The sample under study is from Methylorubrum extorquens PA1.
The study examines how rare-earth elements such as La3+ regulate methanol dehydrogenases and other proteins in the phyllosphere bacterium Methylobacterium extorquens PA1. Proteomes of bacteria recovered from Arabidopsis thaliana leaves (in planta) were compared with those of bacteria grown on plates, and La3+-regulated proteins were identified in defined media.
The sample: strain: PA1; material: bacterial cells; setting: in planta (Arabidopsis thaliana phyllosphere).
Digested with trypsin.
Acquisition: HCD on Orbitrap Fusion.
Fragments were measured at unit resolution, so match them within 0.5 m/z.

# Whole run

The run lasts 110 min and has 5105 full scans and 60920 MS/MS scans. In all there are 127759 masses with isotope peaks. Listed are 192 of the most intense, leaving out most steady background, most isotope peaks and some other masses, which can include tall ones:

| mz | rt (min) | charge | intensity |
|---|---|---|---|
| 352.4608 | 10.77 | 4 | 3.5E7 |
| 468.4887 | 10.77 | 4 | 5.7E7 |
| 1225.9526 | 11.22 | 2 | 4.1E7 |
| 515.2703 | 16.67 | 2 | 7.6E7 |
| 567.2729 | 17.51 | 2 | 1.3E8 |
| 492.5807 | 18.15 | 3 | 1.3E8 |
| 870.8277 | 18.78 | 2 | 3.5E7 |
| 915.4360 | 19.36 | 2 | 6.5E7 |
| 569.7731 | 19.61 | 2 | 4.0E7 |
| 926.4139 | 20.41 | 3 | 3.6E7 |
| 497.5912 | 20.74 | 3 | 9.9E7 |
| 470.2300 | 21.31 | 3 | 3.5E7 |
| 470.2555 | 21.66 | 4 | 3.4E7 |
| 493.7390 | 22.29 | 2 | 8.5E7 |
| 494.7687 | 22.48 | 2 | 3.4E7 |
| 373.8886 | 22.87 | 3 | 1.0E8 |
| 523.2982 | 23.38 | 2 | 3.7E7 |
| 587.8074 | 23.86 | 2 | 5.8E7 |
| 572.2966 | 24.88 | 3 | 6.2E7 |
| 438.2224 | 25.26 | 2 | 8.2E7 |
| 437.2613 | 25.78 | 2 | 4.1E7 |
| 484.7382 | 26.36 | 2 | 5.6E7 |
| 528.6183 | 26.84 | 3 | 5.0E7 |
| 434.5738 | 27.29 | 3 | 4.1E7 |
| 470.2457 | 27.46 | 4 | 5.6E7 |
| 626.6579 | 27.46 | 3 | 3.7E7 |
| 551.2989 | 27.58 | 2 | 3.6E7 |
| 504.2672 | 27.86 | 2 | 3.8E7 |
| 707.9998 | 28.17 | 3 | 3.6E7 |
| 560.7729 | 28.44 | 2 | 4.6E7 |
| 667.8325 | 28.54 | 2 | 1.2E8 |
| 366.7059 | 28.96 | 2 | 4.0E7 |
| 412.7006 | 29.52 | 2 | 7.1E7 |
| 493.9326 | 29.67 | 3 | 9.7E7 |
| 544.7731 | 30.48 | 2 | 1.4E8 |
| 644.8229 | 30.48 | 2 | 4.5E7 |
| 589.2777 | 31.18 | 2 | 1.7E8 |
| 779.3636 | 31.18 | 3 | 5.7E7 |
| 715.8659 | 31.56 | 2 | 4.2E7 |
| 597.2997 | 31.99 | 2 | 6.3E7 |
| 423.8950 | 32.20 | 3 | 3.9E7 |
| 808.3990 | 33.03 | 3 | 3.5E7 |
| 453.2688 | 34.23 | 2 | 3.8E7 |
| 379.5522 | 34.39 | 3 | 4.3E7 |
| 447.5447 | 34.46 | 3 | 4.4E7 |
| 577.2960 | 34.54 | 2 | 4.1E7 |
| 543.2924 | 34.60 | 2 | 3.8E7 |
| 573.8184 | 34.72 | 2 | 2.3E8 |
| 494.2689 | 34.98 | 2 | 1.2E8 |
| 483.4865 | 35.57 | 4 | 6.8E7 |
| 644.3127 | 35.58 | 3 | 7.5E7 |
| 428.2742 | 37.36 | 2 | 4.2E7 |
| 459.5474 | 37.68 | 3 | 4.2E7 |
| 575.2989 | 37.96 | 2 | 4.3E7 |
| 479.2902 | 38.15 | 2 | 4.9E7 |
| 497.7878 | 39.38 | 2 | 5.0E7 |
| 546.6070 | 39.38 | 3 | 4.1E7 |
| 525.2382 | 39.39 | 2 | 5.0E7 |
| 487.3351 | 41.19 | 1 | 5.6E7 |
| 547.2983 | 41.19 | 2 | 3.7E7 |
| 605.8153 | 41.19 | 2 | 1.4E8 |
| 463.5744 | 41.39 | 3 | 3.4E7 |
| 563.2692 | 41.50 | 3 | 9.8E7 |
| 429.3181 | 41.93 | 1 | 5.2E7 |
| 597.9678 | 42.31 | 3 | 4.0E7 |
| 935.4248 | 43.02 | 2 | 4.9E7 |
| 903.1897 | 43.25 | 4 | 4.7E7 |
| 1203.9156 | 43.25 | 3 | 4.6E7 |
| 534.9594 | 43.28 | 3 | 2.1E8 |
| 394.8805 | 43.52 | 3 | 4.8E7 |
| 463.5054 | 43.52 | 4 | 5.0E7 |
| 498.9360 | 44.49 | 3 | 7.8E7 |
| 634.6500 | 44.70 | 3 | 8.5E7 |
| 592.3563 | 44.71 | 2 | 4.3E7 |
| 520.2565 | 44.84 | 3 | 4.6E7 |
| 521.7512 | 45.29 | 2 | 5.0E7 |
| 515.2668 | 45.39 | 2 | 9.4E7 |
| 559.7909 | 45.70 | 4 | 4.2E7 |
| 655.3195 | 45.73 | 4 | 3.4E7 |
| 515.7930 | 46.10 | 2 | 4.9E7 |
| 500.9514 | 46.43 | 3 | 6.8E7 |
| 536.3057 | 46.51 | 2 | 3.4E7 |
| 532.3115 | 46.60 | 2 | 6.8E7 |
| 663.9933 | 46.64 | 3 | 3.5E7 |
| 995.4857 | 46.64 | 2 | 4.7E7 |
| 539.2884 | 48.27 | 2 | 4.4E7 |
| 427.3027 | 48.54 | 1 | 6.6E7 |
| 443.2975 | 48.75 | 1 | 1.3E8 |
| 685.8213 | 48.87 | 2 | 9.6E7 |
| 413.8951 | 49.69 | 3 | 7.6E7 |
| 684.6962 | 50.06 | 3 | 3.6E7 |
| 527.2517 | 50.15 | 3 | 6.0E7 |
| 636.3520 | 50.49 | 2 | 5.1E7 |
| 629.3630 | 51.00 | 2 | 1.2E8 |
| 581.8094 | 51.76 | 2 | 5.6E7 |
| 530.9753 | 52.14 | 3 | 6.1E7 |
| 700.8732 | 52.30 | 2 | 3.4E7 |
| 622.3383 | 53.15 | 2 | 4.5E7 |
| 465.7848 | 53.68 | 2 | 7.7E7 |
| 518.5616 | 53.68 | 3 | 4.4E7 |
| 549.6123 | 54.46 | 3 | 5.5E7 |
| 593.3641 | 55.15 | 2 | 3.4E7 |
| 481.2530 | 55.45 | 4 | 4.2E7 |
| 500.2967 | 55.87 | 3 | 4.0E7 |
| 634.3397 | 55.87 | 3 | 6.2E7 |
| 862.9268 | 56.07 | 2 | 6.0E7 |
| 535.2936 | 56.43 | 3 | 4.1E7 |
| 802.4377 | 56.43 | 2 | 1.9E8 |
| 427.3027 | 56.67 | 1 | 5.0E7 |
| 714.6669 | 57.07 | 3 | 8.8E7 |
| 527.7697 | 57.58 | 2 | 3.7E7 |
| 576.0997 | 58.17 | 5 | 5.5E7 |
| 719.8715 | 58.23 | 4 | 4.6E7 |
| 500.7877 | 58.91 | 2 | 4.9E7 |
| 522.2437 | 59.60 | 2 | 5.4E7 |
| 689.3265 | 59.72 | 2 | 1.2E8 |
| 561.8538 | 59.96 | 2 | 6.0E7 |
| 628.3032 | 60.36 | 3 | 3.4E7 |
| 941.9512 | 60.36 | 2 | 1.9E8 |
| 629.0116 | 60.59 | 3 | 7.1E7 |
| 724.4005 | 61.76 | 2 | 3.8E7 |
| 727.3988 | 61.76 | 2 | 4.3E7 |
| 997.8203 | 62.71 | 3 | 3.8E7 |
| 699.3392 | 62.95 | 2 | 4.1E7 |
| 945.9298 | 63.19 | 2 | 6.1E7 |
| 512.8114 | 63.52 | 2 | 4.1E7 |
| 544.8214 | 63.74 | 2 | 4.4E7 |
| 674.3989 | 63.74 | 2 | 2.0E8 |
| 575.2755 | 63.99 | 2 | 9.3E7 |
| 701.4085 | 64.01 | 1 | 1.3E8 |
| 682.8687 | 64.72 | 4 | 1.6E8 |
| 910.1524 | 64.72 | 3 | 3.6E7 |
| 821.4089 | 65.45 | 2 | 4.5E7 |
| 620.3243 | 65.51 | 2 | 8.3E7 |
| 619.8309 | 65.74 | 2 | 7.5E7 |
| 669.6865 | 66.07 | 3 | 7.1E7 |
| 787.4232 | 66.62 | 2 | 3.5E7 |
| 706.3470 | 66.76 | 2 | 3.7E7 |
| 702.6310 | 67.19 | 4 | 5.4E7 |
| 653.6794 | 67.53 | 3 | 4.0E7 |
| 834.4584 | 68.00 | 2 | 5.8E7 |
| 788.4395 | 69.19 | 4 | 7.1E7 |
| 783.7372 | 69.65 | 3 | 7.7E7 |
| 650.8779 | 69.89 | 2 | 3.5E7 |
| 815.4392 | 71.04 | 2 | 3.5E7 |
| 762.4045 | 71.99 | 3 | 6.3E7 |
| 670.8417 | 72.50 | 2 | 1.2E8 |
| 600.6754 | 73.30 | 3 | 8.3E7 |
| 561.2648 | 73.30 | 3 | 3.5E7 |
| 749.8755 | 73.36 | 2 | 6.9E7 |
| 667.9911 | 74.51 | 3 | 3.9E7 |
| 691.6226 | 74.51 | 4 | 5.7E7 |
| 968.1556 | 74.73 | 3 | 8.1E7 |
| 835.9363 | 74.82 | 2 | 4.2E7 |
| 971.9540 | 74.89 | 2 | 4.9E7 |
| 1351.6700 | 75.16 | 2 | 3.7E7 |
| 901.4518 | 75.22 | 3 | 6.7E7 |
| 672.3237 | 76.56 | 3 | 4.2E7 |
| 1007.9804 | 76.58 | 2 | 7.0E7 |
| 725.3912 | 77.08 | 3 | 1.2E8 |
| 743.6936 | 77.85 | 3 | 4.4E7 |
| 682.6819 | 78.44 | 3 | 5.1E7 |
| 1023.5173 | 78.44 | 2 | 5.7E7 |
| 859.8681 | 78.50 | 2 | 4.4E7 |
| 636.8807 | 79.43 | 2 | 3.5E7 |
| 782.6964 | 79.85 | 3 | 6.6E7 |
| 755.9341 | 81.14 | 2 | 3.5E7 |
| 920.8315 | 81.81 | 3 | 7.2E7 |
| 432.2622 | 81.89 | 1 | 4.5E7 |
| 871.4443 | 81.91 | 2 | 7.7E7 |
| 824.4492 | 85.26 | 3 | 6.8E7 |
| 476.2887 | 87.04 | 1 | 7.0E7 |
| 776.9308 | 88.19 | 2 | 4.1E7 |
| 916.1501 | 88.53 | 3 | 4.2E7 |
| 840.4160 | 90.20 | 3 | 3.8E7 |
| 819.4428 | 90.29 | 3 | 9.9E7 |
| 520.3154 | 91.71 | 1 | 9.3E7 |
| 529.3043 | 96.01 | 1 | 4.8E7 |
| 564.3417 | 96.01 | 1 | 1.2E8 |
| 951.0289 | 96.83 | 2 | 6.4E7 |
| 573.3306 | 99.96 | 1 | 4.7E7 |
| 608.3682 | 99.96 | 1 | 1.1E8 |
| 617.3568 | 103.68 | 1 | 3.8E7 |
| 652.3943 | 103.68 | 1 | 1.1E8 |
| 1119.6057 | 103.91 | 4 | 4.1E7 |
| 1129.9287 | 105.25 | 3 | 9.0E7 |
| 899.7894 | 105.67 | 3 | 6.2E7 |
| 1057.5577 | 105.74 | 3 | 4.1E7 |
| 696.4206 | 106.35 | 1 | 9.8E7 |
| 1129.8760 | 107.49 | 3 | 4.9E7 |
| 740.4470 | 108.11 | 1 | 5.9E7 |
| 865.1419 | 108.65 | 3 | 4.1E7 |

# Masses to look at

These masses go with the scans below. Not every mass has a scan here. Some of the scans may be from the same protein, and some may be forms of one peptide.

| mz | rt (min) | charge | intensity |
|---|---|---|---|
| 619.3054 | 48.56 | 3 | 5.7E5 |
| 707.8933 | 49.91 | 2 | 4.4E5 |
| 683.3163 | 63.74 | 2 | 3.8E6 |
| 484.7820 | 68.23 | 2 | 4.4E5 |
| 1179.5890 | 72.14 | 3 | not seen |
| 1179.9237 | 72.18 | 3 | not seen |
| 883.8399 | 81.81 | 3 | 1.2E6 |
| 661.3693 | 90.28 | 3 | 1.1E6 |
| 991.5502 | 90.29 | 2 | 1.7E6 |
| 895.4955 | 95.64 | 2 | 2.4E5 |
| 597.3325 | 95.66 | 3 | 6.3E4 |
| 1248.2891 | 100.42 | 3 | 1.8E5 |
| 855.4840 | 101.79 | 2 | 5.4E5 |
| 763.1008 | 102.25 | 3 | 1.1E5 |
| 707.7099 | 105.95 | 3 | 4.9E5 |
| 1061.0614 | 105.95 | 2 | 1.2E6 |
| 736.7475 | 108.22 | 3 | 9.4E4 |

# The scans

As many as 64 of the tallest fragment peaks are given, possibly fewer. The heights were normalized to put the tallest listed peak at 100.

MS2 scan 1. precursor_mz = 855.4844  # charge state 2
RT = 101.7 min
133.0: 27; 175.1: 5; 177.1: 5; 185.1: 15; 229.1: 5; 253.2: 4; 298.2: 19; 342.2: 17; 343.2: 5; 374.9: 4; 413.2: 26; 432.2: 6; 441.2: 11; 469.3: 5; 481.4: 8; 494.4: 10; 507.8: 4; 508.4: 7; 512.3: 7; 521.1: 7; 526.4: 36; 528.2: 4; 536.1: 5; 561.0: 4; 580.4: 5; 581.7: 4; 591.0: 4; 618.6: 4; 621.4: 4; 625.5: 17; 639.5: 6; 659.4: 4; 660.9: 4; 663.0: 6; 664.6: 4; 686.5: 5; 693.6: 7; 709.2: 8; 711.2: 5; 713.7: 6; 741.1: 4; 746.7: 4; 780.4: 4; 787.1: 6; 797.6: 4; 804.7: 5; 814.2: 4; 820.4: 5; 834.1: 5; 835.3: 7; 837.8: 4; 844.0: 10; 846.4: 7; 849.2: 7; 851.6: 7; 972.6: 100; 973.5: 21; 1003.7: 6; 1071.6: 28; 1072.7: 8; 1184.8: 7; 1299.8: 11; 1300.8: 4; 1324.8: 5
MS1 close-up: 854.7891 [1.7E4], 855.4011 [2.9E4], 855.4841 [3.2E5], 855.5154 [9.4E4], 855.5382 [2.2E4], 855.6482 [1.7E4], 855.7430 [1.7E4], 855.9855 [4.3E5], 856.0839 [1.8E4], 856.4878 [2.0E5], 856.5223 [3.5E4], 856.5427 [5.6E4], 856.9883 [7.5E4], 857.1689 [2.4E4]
Peak annotations: 175.1: y1; 185.1: b2; 229.1: y2-NH3; 298.2: b3; 432.2: y3; 508.4: b5-H2O; 526.4: b5; 621.4: b6-H2O; 639.5: b6; 659.4: y5; 972.6: y8; 973.5: y8 13C; 1071.6: y9; 1072.7: y9 13C; 1184.8: y10; 1299.8: y11; 1300.8: y11 13C
Best candidate: LALLDIVPTDVQWAR (secure)
Source protein: Putative alpha/beta hydrolase, putative haloacetate dehalogenase (TK0001_1657, A0A2N9ALN7, Methylorubrum extorquens)

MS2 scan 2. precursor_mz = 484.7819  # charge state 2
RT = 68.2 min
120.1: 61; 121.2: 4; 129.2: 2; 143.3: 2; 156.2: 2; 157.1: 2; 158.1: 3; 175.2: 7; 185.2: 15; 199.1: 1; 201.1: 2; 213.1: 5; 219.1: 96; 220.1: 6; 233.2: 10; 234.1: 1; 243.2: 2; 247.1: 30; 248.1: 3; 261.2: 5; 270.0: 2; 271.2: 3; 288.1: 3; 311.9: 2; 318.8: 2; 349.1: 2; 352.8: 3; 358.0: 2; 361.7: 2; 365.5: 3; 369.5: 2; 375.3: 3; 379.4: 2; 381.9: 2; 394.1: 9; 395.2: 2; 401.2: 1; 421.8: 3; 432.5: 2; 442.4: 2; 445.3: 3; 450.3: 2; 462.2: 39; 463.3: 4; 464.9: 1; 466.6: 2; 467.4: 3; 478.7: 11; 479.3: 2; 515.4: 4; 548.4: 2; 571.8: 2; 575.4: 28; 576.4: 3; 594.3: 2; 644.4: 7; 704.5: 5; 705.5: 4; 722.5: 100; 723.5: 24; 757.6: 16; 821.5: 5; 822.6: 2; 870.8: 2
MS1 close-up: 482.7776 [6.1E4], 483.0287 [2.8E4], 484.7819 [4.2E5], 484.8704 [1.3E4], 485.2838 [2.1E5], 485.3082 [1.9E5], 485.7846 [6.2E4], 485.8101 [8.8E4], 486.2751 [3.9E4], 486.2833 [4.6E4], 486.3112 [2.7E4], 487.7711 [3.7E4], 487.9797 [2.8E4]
Peak annotations: 158.1: y1-NH3; 175.2: y1; 219.1: a2; 247.1: b2; 271.2: y2-NH3; 361.7: y6++; 375.3: y3; 394.1: b3; 395.2: b3 13C; 445.3: y4-NH3; 462.2: y4; 463.3: y4 13C; 575.4: y5; 594.3: b5; 704.5: y6-H2O; 722.5: y6; 723.5: y6 13C; 821.5: y7; 822.6: y7 13C
Best candidate: FVFLSSIR (secure)
Source protein: NAD-dependent epimerase/dehydratase family protein (KEC54_11630, A0AAX3WMS8, Methylorubrum extorquens)

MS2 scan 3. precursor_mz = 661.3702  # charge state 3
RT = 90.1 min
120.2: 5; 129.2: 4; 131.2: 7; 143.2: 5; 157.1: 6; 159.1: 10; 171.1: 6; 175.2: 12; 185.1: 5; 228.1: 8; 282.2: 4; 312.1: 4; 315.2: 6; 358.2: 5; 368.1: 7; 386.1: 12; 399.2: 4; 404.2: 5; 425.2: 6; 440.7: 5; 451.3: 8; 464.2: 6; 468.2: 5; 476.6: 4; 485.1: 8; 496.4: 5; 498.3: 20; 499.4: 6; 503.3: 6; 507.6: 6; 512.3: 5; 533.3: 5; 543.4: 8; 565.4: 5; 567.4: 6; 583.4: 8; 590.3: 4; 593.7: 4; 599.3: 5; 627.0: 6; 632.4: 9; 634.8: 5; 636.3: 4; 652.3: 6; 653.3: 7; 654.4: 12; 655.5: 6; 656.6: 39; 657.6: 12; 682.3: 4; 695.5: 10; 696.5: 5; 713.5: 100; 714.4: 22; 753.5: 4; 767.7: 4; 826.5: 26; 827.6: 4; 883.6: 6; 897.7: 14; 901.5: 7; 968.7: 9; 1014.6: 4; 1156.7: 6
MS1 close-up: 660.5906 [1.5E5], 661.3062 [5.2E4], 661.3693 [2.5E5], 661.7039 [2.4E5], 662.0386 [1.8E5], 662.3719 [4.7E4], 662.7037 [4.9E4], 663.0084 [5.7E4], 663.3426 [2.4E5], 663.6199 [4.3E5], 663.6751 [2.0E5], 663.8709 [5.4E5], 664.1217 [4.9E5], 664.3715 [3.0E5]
Peak annotations: 131.2: a2; 157.1: y1-H2O; 159.1: b2; 175.2: y1; 315.2: b4-H2O; 386.1: b5-H2O; 404.2: b5; 451.3: b10++; 498.3: y4; 499.4: y4 13C; 503.3: b6; 543.4: b12++; 590.3: b7; 656.6: y6; 657.6: y6 13C; 695.5: y7-H2O; 713.5: y7; 714.4: y7 13C; 826.5: y8; 827.6: y8 13C; 897.7: y9; 901.5: b10; 968.7: y10; 1014.6: b11; 1156.7: b13
Best candidate: SASSAVSPDVLAAIGGTPLIR (secure)
Source protein: Cysteine synthase A (KEC54_08120, A0AAX3WJ01, Methylorubrum extorquens)

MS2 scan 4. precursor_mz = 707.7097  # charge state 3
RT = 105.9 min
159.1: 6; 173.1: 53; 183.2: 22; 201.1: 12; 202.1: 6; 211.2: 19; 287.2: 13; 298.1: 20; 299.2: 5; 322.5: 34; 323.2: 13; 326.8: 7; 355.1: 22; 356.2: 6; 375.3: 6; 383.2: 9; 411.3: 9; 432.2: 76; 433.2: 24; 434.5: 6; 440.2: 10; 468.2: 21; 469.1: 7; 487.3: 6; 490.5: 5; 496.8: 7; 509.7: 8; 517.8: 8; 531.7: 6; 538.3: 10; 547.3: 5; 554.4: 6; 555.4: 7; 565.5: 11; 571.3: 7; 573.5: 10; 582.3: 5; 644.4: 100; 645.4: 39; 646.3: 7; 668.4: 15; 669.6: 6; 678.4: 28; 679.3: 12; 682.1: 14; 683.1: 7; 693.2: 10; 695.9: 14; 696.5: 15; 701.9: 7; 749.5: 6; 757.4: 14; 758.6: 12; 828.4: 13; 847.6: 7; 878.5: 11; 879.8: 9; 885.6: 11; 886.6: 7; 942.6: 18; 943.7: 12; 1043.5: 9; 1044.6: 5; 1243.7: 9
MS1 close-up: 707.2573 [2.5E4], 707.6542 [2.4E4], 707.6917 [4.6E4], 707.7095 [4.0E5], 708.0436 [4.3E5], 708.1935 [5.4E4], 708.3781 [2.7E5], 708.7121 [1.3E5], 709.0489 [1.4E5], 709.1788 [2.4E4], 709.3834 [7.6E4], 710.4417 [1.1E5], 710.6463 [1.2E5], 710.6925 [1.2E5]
Peak annotations: 159.1: Imm-W; 173.1: a2; 183.2: b2-H2O; 201.1: b2; 298.1: b3; 322.5: y5++; 383.2: a4 or b7++; 411.3: b4; 432.2: y3; 433.2: y3 13C; 547.3: y4; 644.4: y5; 645.4: y5 13C; 701.9: prec-H2O+++; 757.4: y6; 828.4: y7; 878.5: b8; 942.6: y9; 943.7: y9 13C; 1043.5: y10; 1044.6: y10 13C; 1243.7: y12
Best candidate: SLPIPAWLAETGGALPDWRA (secure)
Source protein: Cysteine synthase A (KEC54_08120, A0AAX3WJ01, Methylorubrum extorquens)

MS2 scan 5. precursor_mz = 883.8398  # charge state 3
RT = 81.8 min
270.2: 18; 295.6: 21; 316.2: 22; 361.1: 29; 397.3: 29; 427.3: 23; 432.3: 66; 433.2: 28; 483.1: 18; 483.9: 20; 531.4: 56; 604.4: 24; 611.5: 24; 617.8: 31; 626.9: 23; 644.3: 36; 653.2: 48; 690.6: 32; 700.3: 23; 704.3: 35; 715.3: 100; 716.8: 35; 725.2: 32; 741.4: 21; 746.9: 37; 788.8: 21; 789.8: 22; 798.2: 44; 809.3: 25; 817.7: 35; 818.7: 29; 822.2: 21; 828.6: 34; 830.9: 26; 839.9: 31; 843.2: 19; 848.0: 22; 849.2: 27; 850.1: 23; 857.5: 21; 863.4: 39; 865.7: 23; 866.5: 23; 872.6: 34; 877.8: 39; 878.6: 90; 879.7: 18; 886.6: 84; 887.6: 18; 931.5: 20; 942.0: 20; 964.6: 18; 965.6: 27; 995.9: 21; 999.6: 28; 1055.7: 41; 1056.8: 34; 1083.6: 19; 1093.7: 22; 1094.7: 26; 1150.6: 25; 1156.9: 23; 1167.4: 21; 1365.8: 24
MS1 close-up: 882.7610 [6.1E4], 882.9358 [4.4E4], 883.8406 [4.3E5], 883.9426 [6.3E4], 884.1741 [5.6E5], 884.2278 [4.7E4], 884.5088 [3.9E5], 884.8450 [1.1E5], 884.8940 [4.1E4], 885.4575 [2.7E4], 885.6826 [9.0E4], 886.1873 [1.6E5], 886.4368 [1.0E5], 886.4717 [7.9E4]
Peak annotations: 361.1: y3; 432.3: y4; 483.1: b10++; 531.4: y5; 644.3: y6; 690.6: b15++; 700.3: y15++; 715.3: y7; 798.2: b17++; 817.7: b18-H2O++; 828.6: y8; 865.7: b9; 877.8: prec-H2O+++; 964.6: b10; 1055.7: y11; 1056.8: y11 13C; 1093.7: b11; 1150.6: b12; 1156.9: y12
Best candidate: GLIRPGGTIVEGTAGNTGIGLALVASVR (secure)
Source protein: Cysteine synthase A (KEC54_08120, A0AAX3WJ01, Methylorubrum extorquens)

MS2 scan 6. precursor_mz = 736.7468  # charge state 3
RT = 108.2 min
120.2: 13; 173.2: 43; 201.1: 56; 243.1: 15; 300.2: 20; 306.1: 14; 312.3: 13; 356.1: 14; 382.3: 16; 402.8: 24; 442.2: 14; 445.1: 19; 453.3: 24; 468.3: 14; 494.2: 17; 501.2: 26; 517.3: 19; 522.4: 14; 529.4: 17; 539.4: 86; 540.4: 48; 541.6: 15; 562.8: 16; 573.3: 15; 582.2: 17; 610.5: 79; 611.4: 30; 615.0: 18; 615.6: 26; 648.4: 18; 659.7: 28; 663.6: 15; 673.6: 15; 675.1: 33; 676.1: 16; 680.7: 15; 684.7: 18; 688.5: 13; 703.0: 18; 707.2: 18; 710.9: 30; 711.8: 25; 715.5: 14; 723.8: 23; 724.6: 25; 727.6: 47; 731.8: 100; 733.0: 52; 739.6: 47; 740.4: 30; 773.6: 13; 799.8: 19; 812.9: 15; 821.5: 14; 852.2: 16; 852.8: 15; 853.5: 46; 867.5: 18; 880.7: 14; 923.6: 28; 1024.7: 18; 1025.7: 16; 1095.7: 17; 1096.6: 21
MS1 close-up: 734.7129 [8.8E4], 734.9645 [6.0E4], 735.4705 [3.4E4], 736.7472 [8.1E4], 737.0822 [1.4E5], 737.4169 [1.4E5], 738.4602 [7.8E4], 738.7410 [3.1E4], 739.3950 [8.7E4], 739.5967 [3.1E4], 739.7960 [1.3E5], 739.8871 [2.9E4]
Peak annotations: 173.2: a2; 201.1: b2; 300.2: b3; 442.2: y4; 468.3: b5-H2O; 522.4: y5-NH3; 539.4: y5; 610.5: y6; 611.4: y6 13C; 739.6: y7; 923.6: y9; 1024.7: y10; 1095.7: y11
Best candidate: SLVSVESLAGAVATALEAPGPLR (secure)
Source protein: NAD-dependent epimerase/dehydratase family protein (KEC54_11630, A0AAX3WMS8, Methylorubrum extorquens)

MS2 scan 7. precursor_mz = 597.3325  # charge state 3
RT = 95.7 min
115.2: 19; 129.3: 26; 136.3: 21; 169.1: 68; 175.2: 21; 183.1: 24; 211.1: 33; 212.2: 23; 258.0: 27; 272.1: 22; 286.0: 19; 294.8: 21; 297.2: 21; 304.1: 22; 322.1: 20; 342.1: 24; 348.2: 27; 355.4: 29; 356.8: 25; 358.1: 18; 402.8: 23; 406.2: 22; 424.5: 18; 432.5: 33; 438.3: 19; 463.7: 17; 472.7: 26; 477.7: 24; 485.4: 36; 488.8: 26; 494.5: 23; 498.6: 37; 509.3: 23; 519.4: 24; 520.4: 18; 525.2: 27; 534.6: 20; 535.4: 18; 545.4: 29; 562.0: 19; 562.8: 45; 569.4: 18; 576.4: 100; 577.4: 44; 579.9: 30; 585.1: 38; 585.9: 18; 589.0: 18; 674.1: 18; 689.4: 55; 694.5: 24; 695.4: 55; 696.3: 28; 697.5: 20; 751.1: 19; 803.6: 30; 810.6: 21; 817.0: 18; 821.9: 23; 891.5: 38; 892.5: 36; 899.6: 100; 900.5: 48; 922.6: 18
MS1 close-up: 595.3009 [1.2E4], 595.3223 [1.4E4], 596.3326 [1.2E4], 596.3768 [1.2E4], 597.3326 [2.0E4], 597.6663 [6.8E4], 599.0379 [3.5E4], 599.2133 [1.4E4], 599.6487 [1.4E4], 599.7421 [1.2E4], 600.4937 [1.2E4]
Peak annotations: 175.2: y1; 297.2: a4; 406.2: y3; 438.3: b5; 519.4: y4; 576.4: y5; 577.4: y5 13C; 689.4: y6; 695.4: b7; 696.3: b7 13C; 891.5: b9; 899.6: y8; 900.5: y8 13C
Best candidate: GPGLLPC(+57.02)PVPLIGLAC(+57.02)R (secure)
Source protein: NAD-dependent epimerase/dehydratase family protein (KEC54_11630, A0AAX3WMS8, Methylorubrum extorquens)

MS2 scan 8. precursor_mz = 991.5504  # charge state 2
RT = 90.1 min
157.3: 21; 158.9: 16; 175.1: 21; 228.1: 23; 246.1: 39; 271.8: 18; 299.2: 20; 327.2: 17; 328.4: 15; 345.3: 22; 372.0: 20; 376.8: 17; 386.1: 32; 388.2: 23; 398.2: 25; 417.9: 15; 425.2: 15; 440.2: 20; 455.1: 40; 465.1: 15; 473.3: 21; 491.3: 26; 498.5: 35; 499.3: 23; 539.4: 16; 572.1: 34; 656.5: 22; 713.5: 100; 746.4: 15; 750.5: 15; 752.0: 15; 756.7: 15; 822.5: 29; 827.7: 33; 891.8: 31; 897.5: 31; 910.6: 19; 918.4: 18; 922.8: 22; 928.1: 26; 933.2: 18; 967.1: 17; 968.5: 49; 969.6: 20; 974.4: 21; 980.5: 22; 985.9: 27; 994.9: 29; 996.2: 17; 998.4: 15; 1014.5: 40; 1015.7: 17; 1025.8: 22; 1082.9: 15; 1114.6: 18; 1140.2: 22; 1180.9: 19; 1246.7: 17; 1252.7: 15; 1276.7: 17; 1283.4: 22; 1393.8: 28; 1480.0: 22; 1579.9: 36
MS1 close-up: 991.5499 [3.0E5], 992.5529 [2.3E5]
Same neutral mass as scan 3, in a different charge state and at about the same time. Shared peaks include that scan's b2, b11, y1, y4, y6, y7, y9 and y10.
Peak annotations: 157.3: y1-H2O; 158.9: b2; 175.1: y1; 228.1: b3-H2O; 246.1: b3; 386.1: b5-H2O; 498.5: y4; 572.1: b7-H2O; 656.5: y6; 713.5: y7; 897.5: y9; 968.5: y10; 969.6: y10 13C; 1014.5: b11; 1015.7: b11 13C; 1180.9: y12; 1480.0: y15
Best candidate: SASSAVSPDVLAAIGGTPLIR (secure)
Source protein: Cysteine synthase A (KEC54_08120, A0AAX3WJ01, Methylorubrum extorquens)

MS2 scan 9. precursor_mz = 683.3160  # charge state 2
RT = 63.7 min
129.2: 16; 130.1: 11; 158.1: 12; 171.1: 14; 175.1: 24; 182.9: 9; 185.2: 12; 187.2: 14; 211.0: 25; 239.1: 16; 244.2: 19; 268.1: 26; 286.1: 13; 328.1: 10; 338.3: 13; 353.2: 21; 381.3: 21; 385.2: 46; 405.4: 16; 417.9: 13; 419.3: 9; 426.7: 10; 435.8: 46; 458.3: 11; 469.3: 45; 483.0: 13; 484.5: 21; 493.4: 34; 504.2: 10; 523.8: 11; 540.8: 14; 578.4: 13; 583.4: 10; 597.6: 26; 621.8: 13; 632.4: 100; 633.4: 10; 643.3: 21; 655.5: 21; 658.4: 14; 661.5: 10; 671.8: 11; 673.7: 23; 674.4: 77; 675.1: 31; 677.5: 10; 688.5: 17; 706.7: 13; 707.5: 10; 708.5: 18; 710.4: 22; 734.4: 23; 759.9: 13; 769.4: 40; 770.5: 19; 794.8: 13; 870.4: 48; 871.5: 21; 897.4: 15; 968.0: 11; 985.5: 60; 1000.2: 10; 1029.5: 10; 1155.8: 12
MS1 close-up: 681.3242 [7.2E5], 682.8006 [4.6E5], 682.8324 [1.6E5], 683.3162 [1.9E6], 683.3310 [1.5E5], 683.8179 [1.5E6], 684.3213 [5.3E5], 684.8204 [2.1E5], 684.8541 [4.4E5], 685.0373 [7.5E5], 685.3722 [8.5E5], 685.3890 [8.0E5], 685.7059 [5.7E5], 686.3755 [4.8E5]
Peak annotations: none made
Best candidate: unassigned

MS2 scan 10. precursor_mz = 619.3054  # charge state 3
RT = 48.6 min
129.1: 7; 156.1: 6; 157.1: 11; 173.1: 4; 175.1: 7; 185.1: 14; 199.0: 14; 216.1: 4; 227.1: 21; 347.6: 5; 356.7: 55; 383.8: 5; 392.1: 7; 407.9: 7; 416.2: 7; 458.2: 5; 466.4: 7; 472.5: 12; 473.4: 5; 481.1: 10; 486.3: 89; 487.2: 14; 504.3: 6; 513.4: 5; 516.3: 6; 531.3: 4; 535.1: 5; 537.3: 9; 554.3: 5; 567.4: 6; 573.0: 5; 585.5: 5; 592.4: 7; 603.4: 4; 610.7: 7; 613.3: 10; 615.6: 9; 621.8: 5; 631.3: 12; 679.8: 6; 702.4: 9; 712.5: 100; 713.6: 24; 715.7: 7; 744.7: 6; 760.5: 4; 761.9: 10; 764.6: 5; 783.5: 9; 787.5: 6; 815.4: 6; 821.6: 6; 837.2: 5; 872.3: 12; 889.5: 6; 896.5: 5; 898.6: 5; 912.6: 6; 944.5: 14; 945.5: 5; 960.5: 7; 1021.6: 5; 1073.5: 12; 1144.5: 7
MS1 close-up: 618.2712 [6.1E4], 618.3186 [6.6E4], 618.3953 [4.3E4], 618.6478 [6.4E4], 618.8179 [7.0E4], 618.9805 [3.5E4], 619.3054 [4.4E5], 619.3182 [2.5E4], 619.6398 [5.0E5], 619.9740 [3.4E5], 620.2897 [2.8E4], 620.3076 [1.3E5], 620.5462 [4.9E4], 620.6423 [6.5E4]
Peak annotations: 157.1: a2 or y1-H2O; 175.1: y1; 185.1: b2; 356.7: y6++; 486.3: y4; 487.2: y4 13C; 537.3: b10++; 573.0: b11++; 613.3: b6; 712.5: y6; 713.6: y6 13C; 764.6: y13++; 783.5: y7; 815.4: b8; 872.3: y16++; 912.6: y8; 944.5: b9; 945.5: b9 13C; 1073.5: b10; 1144.5: b11
Best candidate: IASGHFMAEEAPEPTLR (secure)
Source protein: Putative alpha/beta hydrolase, putative haloacetate dehalogenase (TK0001_1657, A0A2N9ALN7, Methylorubrum extorquens)

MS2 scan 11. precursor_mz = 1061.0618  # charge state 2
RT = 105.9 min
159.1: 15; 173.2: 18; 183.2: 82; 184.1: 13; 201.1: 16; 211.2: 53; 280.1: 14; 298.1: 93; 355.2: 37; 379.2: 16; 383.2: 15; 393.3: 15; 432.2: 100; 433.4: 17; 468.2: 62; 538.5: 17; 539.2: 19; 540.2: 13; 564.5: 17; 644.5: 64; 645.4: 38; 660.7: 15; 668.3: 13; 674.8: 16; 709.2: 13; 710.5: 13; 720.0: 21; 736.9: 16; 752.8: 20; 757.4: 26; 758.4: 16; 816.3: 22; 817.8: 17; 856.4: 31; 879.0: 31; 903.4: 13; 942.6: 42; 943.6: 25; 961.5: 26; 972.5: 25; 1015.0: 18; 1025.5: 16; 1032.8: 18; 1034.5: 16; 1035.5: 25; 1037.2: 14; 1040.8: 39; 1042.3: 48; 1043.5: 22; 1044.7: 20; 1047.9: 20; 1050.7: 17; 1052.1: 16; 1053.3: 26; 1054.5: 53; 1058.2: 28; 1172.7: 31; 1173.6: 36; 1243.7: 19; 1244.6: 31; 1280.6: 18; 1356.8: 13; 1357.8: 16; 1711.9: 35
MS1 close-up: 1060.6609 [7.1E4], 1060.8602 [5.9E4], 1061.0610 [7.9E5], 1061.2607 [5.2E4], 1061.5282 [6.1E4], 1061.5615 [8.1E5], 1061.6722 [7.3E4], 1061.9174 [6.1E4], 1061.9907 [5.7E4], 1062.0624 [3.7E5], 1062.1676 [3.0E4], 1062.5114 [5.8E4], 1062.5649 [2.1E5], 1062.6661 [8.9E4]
The same neutral mass as scan 4, in a different charge state and at about the same time. Recurring here: scan 4's b2, b3, y3, y5, y6, y9 and y12.
Peak annotations: 159.1: Imm-W; 173.2: a2; 183.2: b2-H2O; 201.1: b2; 280.1: b3-H2O; 298.1: b3; 393.3: b4-H2O; 432.2: y3; 644.5: y5; 757.4: y6; 758.4: y6 13C; 856.4: y16++; 942.6: y9; 943.6: y9 13C; 961.5: y18++; 1025.5: y10-H2O; 1050.7: a10; 1052.1: prec-H2O++; 1172.7: y11; 1243.7: y12; 1356.8: y13
Best candidate: SLPIPAWLAETGGALPDWRA (secure)
Source protein: Cysteine synthase A (KEC54_08120, A0AAX3WJ01, Methylorubrum extorquens)

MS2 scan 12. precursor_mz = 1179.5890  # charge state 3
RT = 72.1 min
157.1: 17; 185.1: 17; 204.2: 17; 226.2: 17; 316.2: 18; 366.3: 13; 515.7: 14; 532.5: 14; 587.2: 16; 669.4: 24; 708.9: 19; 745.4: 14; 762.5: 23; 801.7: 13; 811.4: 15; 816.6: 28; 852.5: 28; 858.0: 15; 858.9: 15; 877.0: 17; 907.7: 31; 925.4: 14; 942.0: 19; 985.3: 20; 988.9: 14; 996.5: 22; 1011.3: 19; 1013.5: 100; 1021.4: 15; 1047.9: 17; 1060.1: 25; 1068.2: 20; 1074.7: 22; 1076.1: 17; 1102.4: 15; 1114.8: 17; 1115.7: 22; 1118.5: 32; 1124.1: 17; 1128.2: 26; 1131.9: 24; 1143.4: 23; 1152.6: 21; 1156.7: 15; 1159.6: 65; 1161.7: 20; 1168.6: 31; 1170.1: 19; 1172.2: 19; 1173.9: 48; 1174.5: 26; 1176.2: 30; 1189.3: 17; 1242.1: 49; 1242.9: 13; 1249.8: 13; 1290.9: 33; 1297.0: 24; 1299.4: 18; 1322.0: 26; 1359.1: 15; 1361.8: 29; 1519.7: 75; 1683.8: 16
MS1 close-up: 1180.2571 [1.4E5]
Peak annotations: 157.1: a2 or y1-H2O; 185.1: b2; 587.2: y6; 745.4: y15++; 852.5: y17++ or b9-H2O; 907.7: b27+++; 1013.5: y30+++; 1060.1: b32+++; 1118.5: y33+++; 1124.1: b22++; 1161.7: y12; 1242.1: y24++; 1290.9: y13; 1361.8: y14; 1519.7: y30++
Best candidate: IALSDPEGSALHAYYSTGTLKAEGSSITEGIGQGR (probable)
Source protein: Cysteine synthase A (KEC54_08120, A0AAX3WJ01, Methylorubrum extorquens)

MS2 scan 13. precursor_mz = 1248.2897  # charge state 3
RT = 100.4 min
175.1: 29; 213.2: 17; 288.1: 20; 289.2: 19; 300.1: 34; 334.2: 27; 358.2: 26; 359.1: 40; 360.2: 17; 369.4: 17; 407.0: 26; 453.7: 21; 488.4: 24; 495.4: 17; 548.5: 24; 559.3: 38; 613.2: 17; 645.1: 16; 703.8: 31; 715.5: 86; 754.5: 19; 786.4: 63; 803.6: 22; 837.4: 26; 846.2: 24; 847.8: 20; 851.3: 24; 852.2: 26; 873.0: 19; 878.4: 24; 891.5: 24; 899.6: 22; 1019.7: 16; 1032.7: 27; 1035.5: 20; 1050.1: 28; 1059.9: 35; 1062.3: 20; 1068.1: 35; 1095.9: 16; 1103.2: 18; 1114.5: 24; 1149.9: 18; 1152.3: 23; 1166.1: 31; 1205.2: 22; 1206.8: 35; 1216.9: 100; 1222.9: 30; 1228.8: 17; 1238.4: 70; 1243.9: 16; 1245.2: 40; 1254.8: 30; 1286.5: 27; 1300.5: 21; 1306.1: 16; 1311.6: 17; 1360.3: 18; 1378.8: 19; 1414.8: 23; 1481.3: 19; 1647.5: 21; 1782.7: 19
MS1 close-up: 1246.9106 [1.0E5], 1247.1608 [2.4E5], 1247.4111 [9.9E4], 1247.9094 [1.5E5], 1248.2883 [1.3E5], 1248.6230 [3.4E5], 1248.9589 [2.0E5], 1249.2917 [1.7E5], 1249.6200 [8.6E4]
Peak annotations: 175.1: y1; 288.1: y2; 358.2: y7++; 359.1: y3; 453.7: b9++; 488.4: y4; 559.3: y5; 715.5: y7; 786.4: y8; 837.4: y18++; 878.4: a9; 899.6: y9; 1035.5: b21++; 1114.5: y12; 1306.1: b27-H2O++; 1414.8: y16
Best candidate: AHIEATGPEIFAQTGGAVDGFVC(+57.02)AAGTGGTLAGVAEALR (probable)
Source protein: Cysteine synthase A (KEC54_08120, A0AAX3WJ01, Methylorubrum extorquens)

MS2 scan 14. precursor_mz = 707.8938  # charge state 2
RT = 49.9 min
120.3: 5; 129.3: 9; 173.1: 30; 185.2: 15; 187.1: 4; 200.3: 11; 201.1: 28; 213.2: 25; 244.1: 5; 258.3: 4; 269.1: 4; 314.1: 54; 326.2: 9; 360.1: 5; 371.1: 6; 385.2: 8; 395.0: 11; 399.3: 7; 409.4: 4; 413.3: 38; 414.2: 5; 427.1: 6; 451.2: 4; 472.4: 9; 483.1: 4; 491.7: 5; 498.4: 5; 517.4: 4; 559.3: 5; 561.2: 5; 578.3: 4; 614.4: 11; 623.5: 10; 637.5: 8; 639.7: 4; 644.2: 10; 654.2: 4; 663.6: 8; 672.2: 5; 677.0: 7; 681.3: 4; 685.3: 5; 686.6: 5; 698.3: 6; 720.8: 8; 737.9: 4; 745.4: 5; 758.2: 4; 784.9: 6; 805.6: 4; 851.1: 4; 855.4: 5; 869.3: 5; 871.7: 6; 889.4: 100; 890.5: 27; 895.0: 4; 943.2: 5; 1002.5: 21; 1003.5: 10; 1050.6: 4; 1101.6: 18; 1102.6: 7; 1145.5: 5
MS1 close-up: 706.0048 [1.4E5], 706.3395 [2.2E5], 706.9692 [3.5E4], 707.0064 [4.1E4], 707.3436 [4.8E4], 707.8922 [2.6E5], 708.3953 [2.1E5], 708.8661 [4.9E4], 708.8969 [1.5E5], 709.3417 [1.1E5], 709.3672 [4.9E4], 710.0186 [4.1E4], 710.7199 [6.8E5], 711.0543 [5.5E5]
Peak annotations: 173.1: a2; 201.1: b2; 314.1: b3; 385.2: a4; 413.3: b4; 414.2: b4 13C; 498.4: a5; 623.5: b6; 889.4: y8; 890.5: y8 13C; 1002.5: y9; 1003.5: y9 13C; 1050.6: b10-H2O; 1101.6: y10; 1102.6: y10 13C
Best candidate: TVIVIPETQSAEK (secure)
Source protein: Cysteine synthase A (KEC54_08120, A0AAX3WJ01, Methylorubrum extorquens)

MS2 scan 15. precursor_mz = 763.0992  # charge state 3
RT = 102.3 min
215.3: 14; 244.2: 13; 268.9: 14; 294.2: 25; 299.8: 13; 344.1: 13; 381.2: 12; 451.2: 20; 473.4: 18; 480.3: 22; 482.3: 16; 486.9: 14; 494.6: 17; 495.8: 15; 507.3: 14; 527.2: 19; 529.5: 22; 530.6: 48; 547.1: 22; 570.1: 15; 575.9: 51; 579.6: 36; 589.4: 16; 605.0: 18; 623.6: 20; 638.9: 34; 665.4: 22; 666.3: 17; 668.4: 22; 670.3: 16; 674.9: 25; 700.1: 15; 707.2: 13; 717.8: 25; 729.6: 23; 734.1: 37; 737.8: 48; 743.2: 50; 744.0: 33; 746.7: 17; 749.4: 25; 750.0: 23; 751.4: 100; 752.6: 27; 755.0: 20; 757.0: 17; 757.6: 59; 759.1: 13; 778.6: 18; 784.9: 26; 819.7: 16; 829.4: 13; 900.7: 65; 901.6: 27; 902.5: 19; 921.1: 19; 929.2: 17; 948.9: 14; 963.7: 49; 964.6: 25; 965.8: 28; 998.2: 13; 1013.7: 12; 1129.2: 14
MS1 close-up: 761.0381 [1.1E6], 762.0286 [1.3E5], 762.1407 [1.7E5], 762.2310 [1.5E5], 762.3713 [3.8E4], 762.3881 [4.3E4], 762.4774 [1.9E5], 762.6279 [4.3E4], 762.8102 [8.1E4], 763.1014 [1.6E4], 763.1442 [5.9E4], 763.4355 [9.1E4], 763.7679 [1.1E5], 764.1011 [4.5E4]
Peak annotations: 734.1: b14-H2O++; 743.2: b14++; 751.4: b7; 752.6: b7 13C; 757.6: prec-H2O+++; 900.7: y8; 901.6: y8 13C; 963.7: b9; 964.6: b9 13C; 1013.7: y9
Best candidate: RPLVVADPDPLTLPEMLAALR (probable)
Source protein: NAD-dependent epimerase/dehydratase family protein (KEC54_11630, A0AAX3WMS8, Methylorubrum extorquens)

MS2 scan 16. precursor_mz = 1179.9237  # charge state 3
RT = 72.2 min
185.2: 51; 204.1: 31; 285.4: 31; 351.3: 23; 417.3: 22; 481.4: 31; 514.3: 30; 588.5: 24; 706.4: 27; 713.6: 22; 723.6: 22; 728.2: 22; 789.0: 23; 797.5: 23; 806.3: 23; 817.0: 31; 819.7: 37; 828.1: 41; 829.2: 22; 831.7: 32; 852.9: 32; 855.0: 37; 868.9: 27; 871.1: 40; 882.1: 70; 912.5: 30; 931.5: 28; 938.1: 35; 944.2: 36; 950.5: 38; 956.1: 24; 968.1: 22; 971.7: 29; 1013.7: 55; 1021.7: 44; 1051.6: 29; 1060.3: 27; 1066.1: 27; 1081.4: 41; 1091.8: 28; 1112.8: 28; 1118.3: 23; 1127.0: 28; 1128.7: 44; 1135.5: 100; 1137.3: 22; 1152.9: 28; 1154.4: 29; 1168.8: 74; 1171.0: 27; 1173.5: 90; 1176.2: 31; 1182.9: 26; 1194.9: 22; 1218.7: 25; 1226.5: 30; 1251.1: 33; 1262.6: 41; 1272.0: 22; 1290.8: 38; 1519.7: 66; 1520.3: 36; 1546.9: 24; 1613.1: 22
Peak annotations: 185.2: b2; 417.3: y4; 713.6: b14++; 912.5: y9-H2O; 931.5: y19++; 938.1: y28+++; 968.1: b19++; 1051.6: y31+++; 1118.3: y33+++; 1262.6: b13; 1290.8: y13; 1519.7: y30++
Best candidate: IALSDPEGSALHAYYSTGTLKAEGSSITEGIGQGR via the M+1 peak (probable)
Source protein: Cysteine synthase A (KEC54_08120, A0AAX3WJ01, Methylorubrum extorquens)

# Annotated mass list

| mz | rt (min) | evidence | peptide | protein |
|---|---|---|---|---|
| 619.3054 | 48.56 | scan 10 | IASGHFMAEEAPEPTLR | Putative alpha/beta hydrolase, putative haloacetate dehalogenase (A0A2N9ALN7) |
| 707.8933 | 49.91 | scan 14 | TVIVIPETQSAEK | Cysteine synthase A (A0AAX3WJ01) |
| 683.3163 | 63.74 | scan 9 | not assigned | - |
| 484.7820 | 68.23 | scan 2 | FVFLSSIR | NAD-dependent epimerase/dehydratase family protein (A0AAX3WMS8) |
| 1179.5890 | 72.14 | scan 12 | IALSDPEGSALHAYYSTGTLKAEGSSITEGIGQGR | Cysteine synthase A (A0AAX3WJ01) |
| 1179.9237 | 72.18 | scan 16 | IALSDPEGSALHAYYSTGTLKAEGSSITEGIGQGR via the M+1 peak | Cysteine synthase A (A0AAX3WJ01) |
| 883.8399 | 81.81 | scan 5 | GLIRPGGTIVEGTAGNTGIGLALVASVR | Cysteine synthase A (A0AAX3WJ01) |
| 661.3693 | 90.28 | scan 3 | SASSAVSPDVLAAIGGTPLIR | Cysteine synthase A (A0AAX3WJ01) |
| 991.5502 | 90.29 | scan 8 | SASSAVSPDVLAAIGGTPLIR | Cysteine synthase A (A0AAX3WJ01) |
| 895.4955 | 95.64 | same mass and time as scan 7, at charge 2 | GPGLLPC(+57.02)PVPLIGLAC(+57.02)R | NAD-dependent epimerase/dehydratase family protein (A0AAX3WMS8) |
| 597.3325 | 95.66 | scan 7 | GPGLLPC(+57.02)PVPLIGLAC(+57.02)R | NAD-dependent epimerase/dehydratase family protein (A0AAX3WMS8) |
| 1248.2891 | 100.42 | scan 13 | AHIEATGPEIFAQTGGAVDGFVC(+57.02)AAGTGGTLAGVAEALR | Cysteine synthase A (A0AAX3WJ01) |
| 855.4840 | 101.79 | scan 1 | LALLDIVPTDVQWAR | Putative alpha/beta hydrolase, putative haloacetate dehalogenase (A0A2N9ALN7) |
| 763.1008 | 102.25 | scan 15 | RPLVVADPDPLTLPEMLAALR | NAD-dependent epimerase/dehydratase family protein (A0AAX3WMS8) |
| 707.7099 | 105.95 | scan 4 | SLPIPAWLAETGGALPDWRA | Cysteine synthase A (A0AAX3WJ01) |
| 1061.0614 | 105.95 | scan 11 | SLPIPAWLAETGGALPDWRA | Cysteine synthase A (A0AAX3WJ01) |
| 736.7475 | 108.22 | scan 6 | SLVSVESLAGAVATALEAPGPLR | NAD-dependent epimerase/dehydratase family protein (A0AAX3WMS8) |

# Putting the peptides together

- Scans 1 and 10: 2 peptides of Putative alpha/beta hydrolase, putative haloacetate dehalogenase (TK0001_1657, A0A2N9ALN7, Methylorubrum extorquens). These scans cover residues 132-146 and 281-297 of its 305 residues.
- Scans 2, 6, 7 and 15: 4 peptides of NAD-dependent epimerase/dehydratase family protein (KEC54_11630, A0AAX3WMS8, Methylorubrum extorquens). These scans cover residues 109-116, 197-240 and 246-262 of its 307 residues.
- Scans 3, 4, 5, 8, 11, 12, 13, 14 and 16: 6 peptides of Cysteine synthase A (KEC54_08120, A0AAX3WJ01, Methylorubrum extorquens). These scans cover residues 2-22, 63-90, 94-106, 164-202, 210-244 and 329-348 of its 348 residues.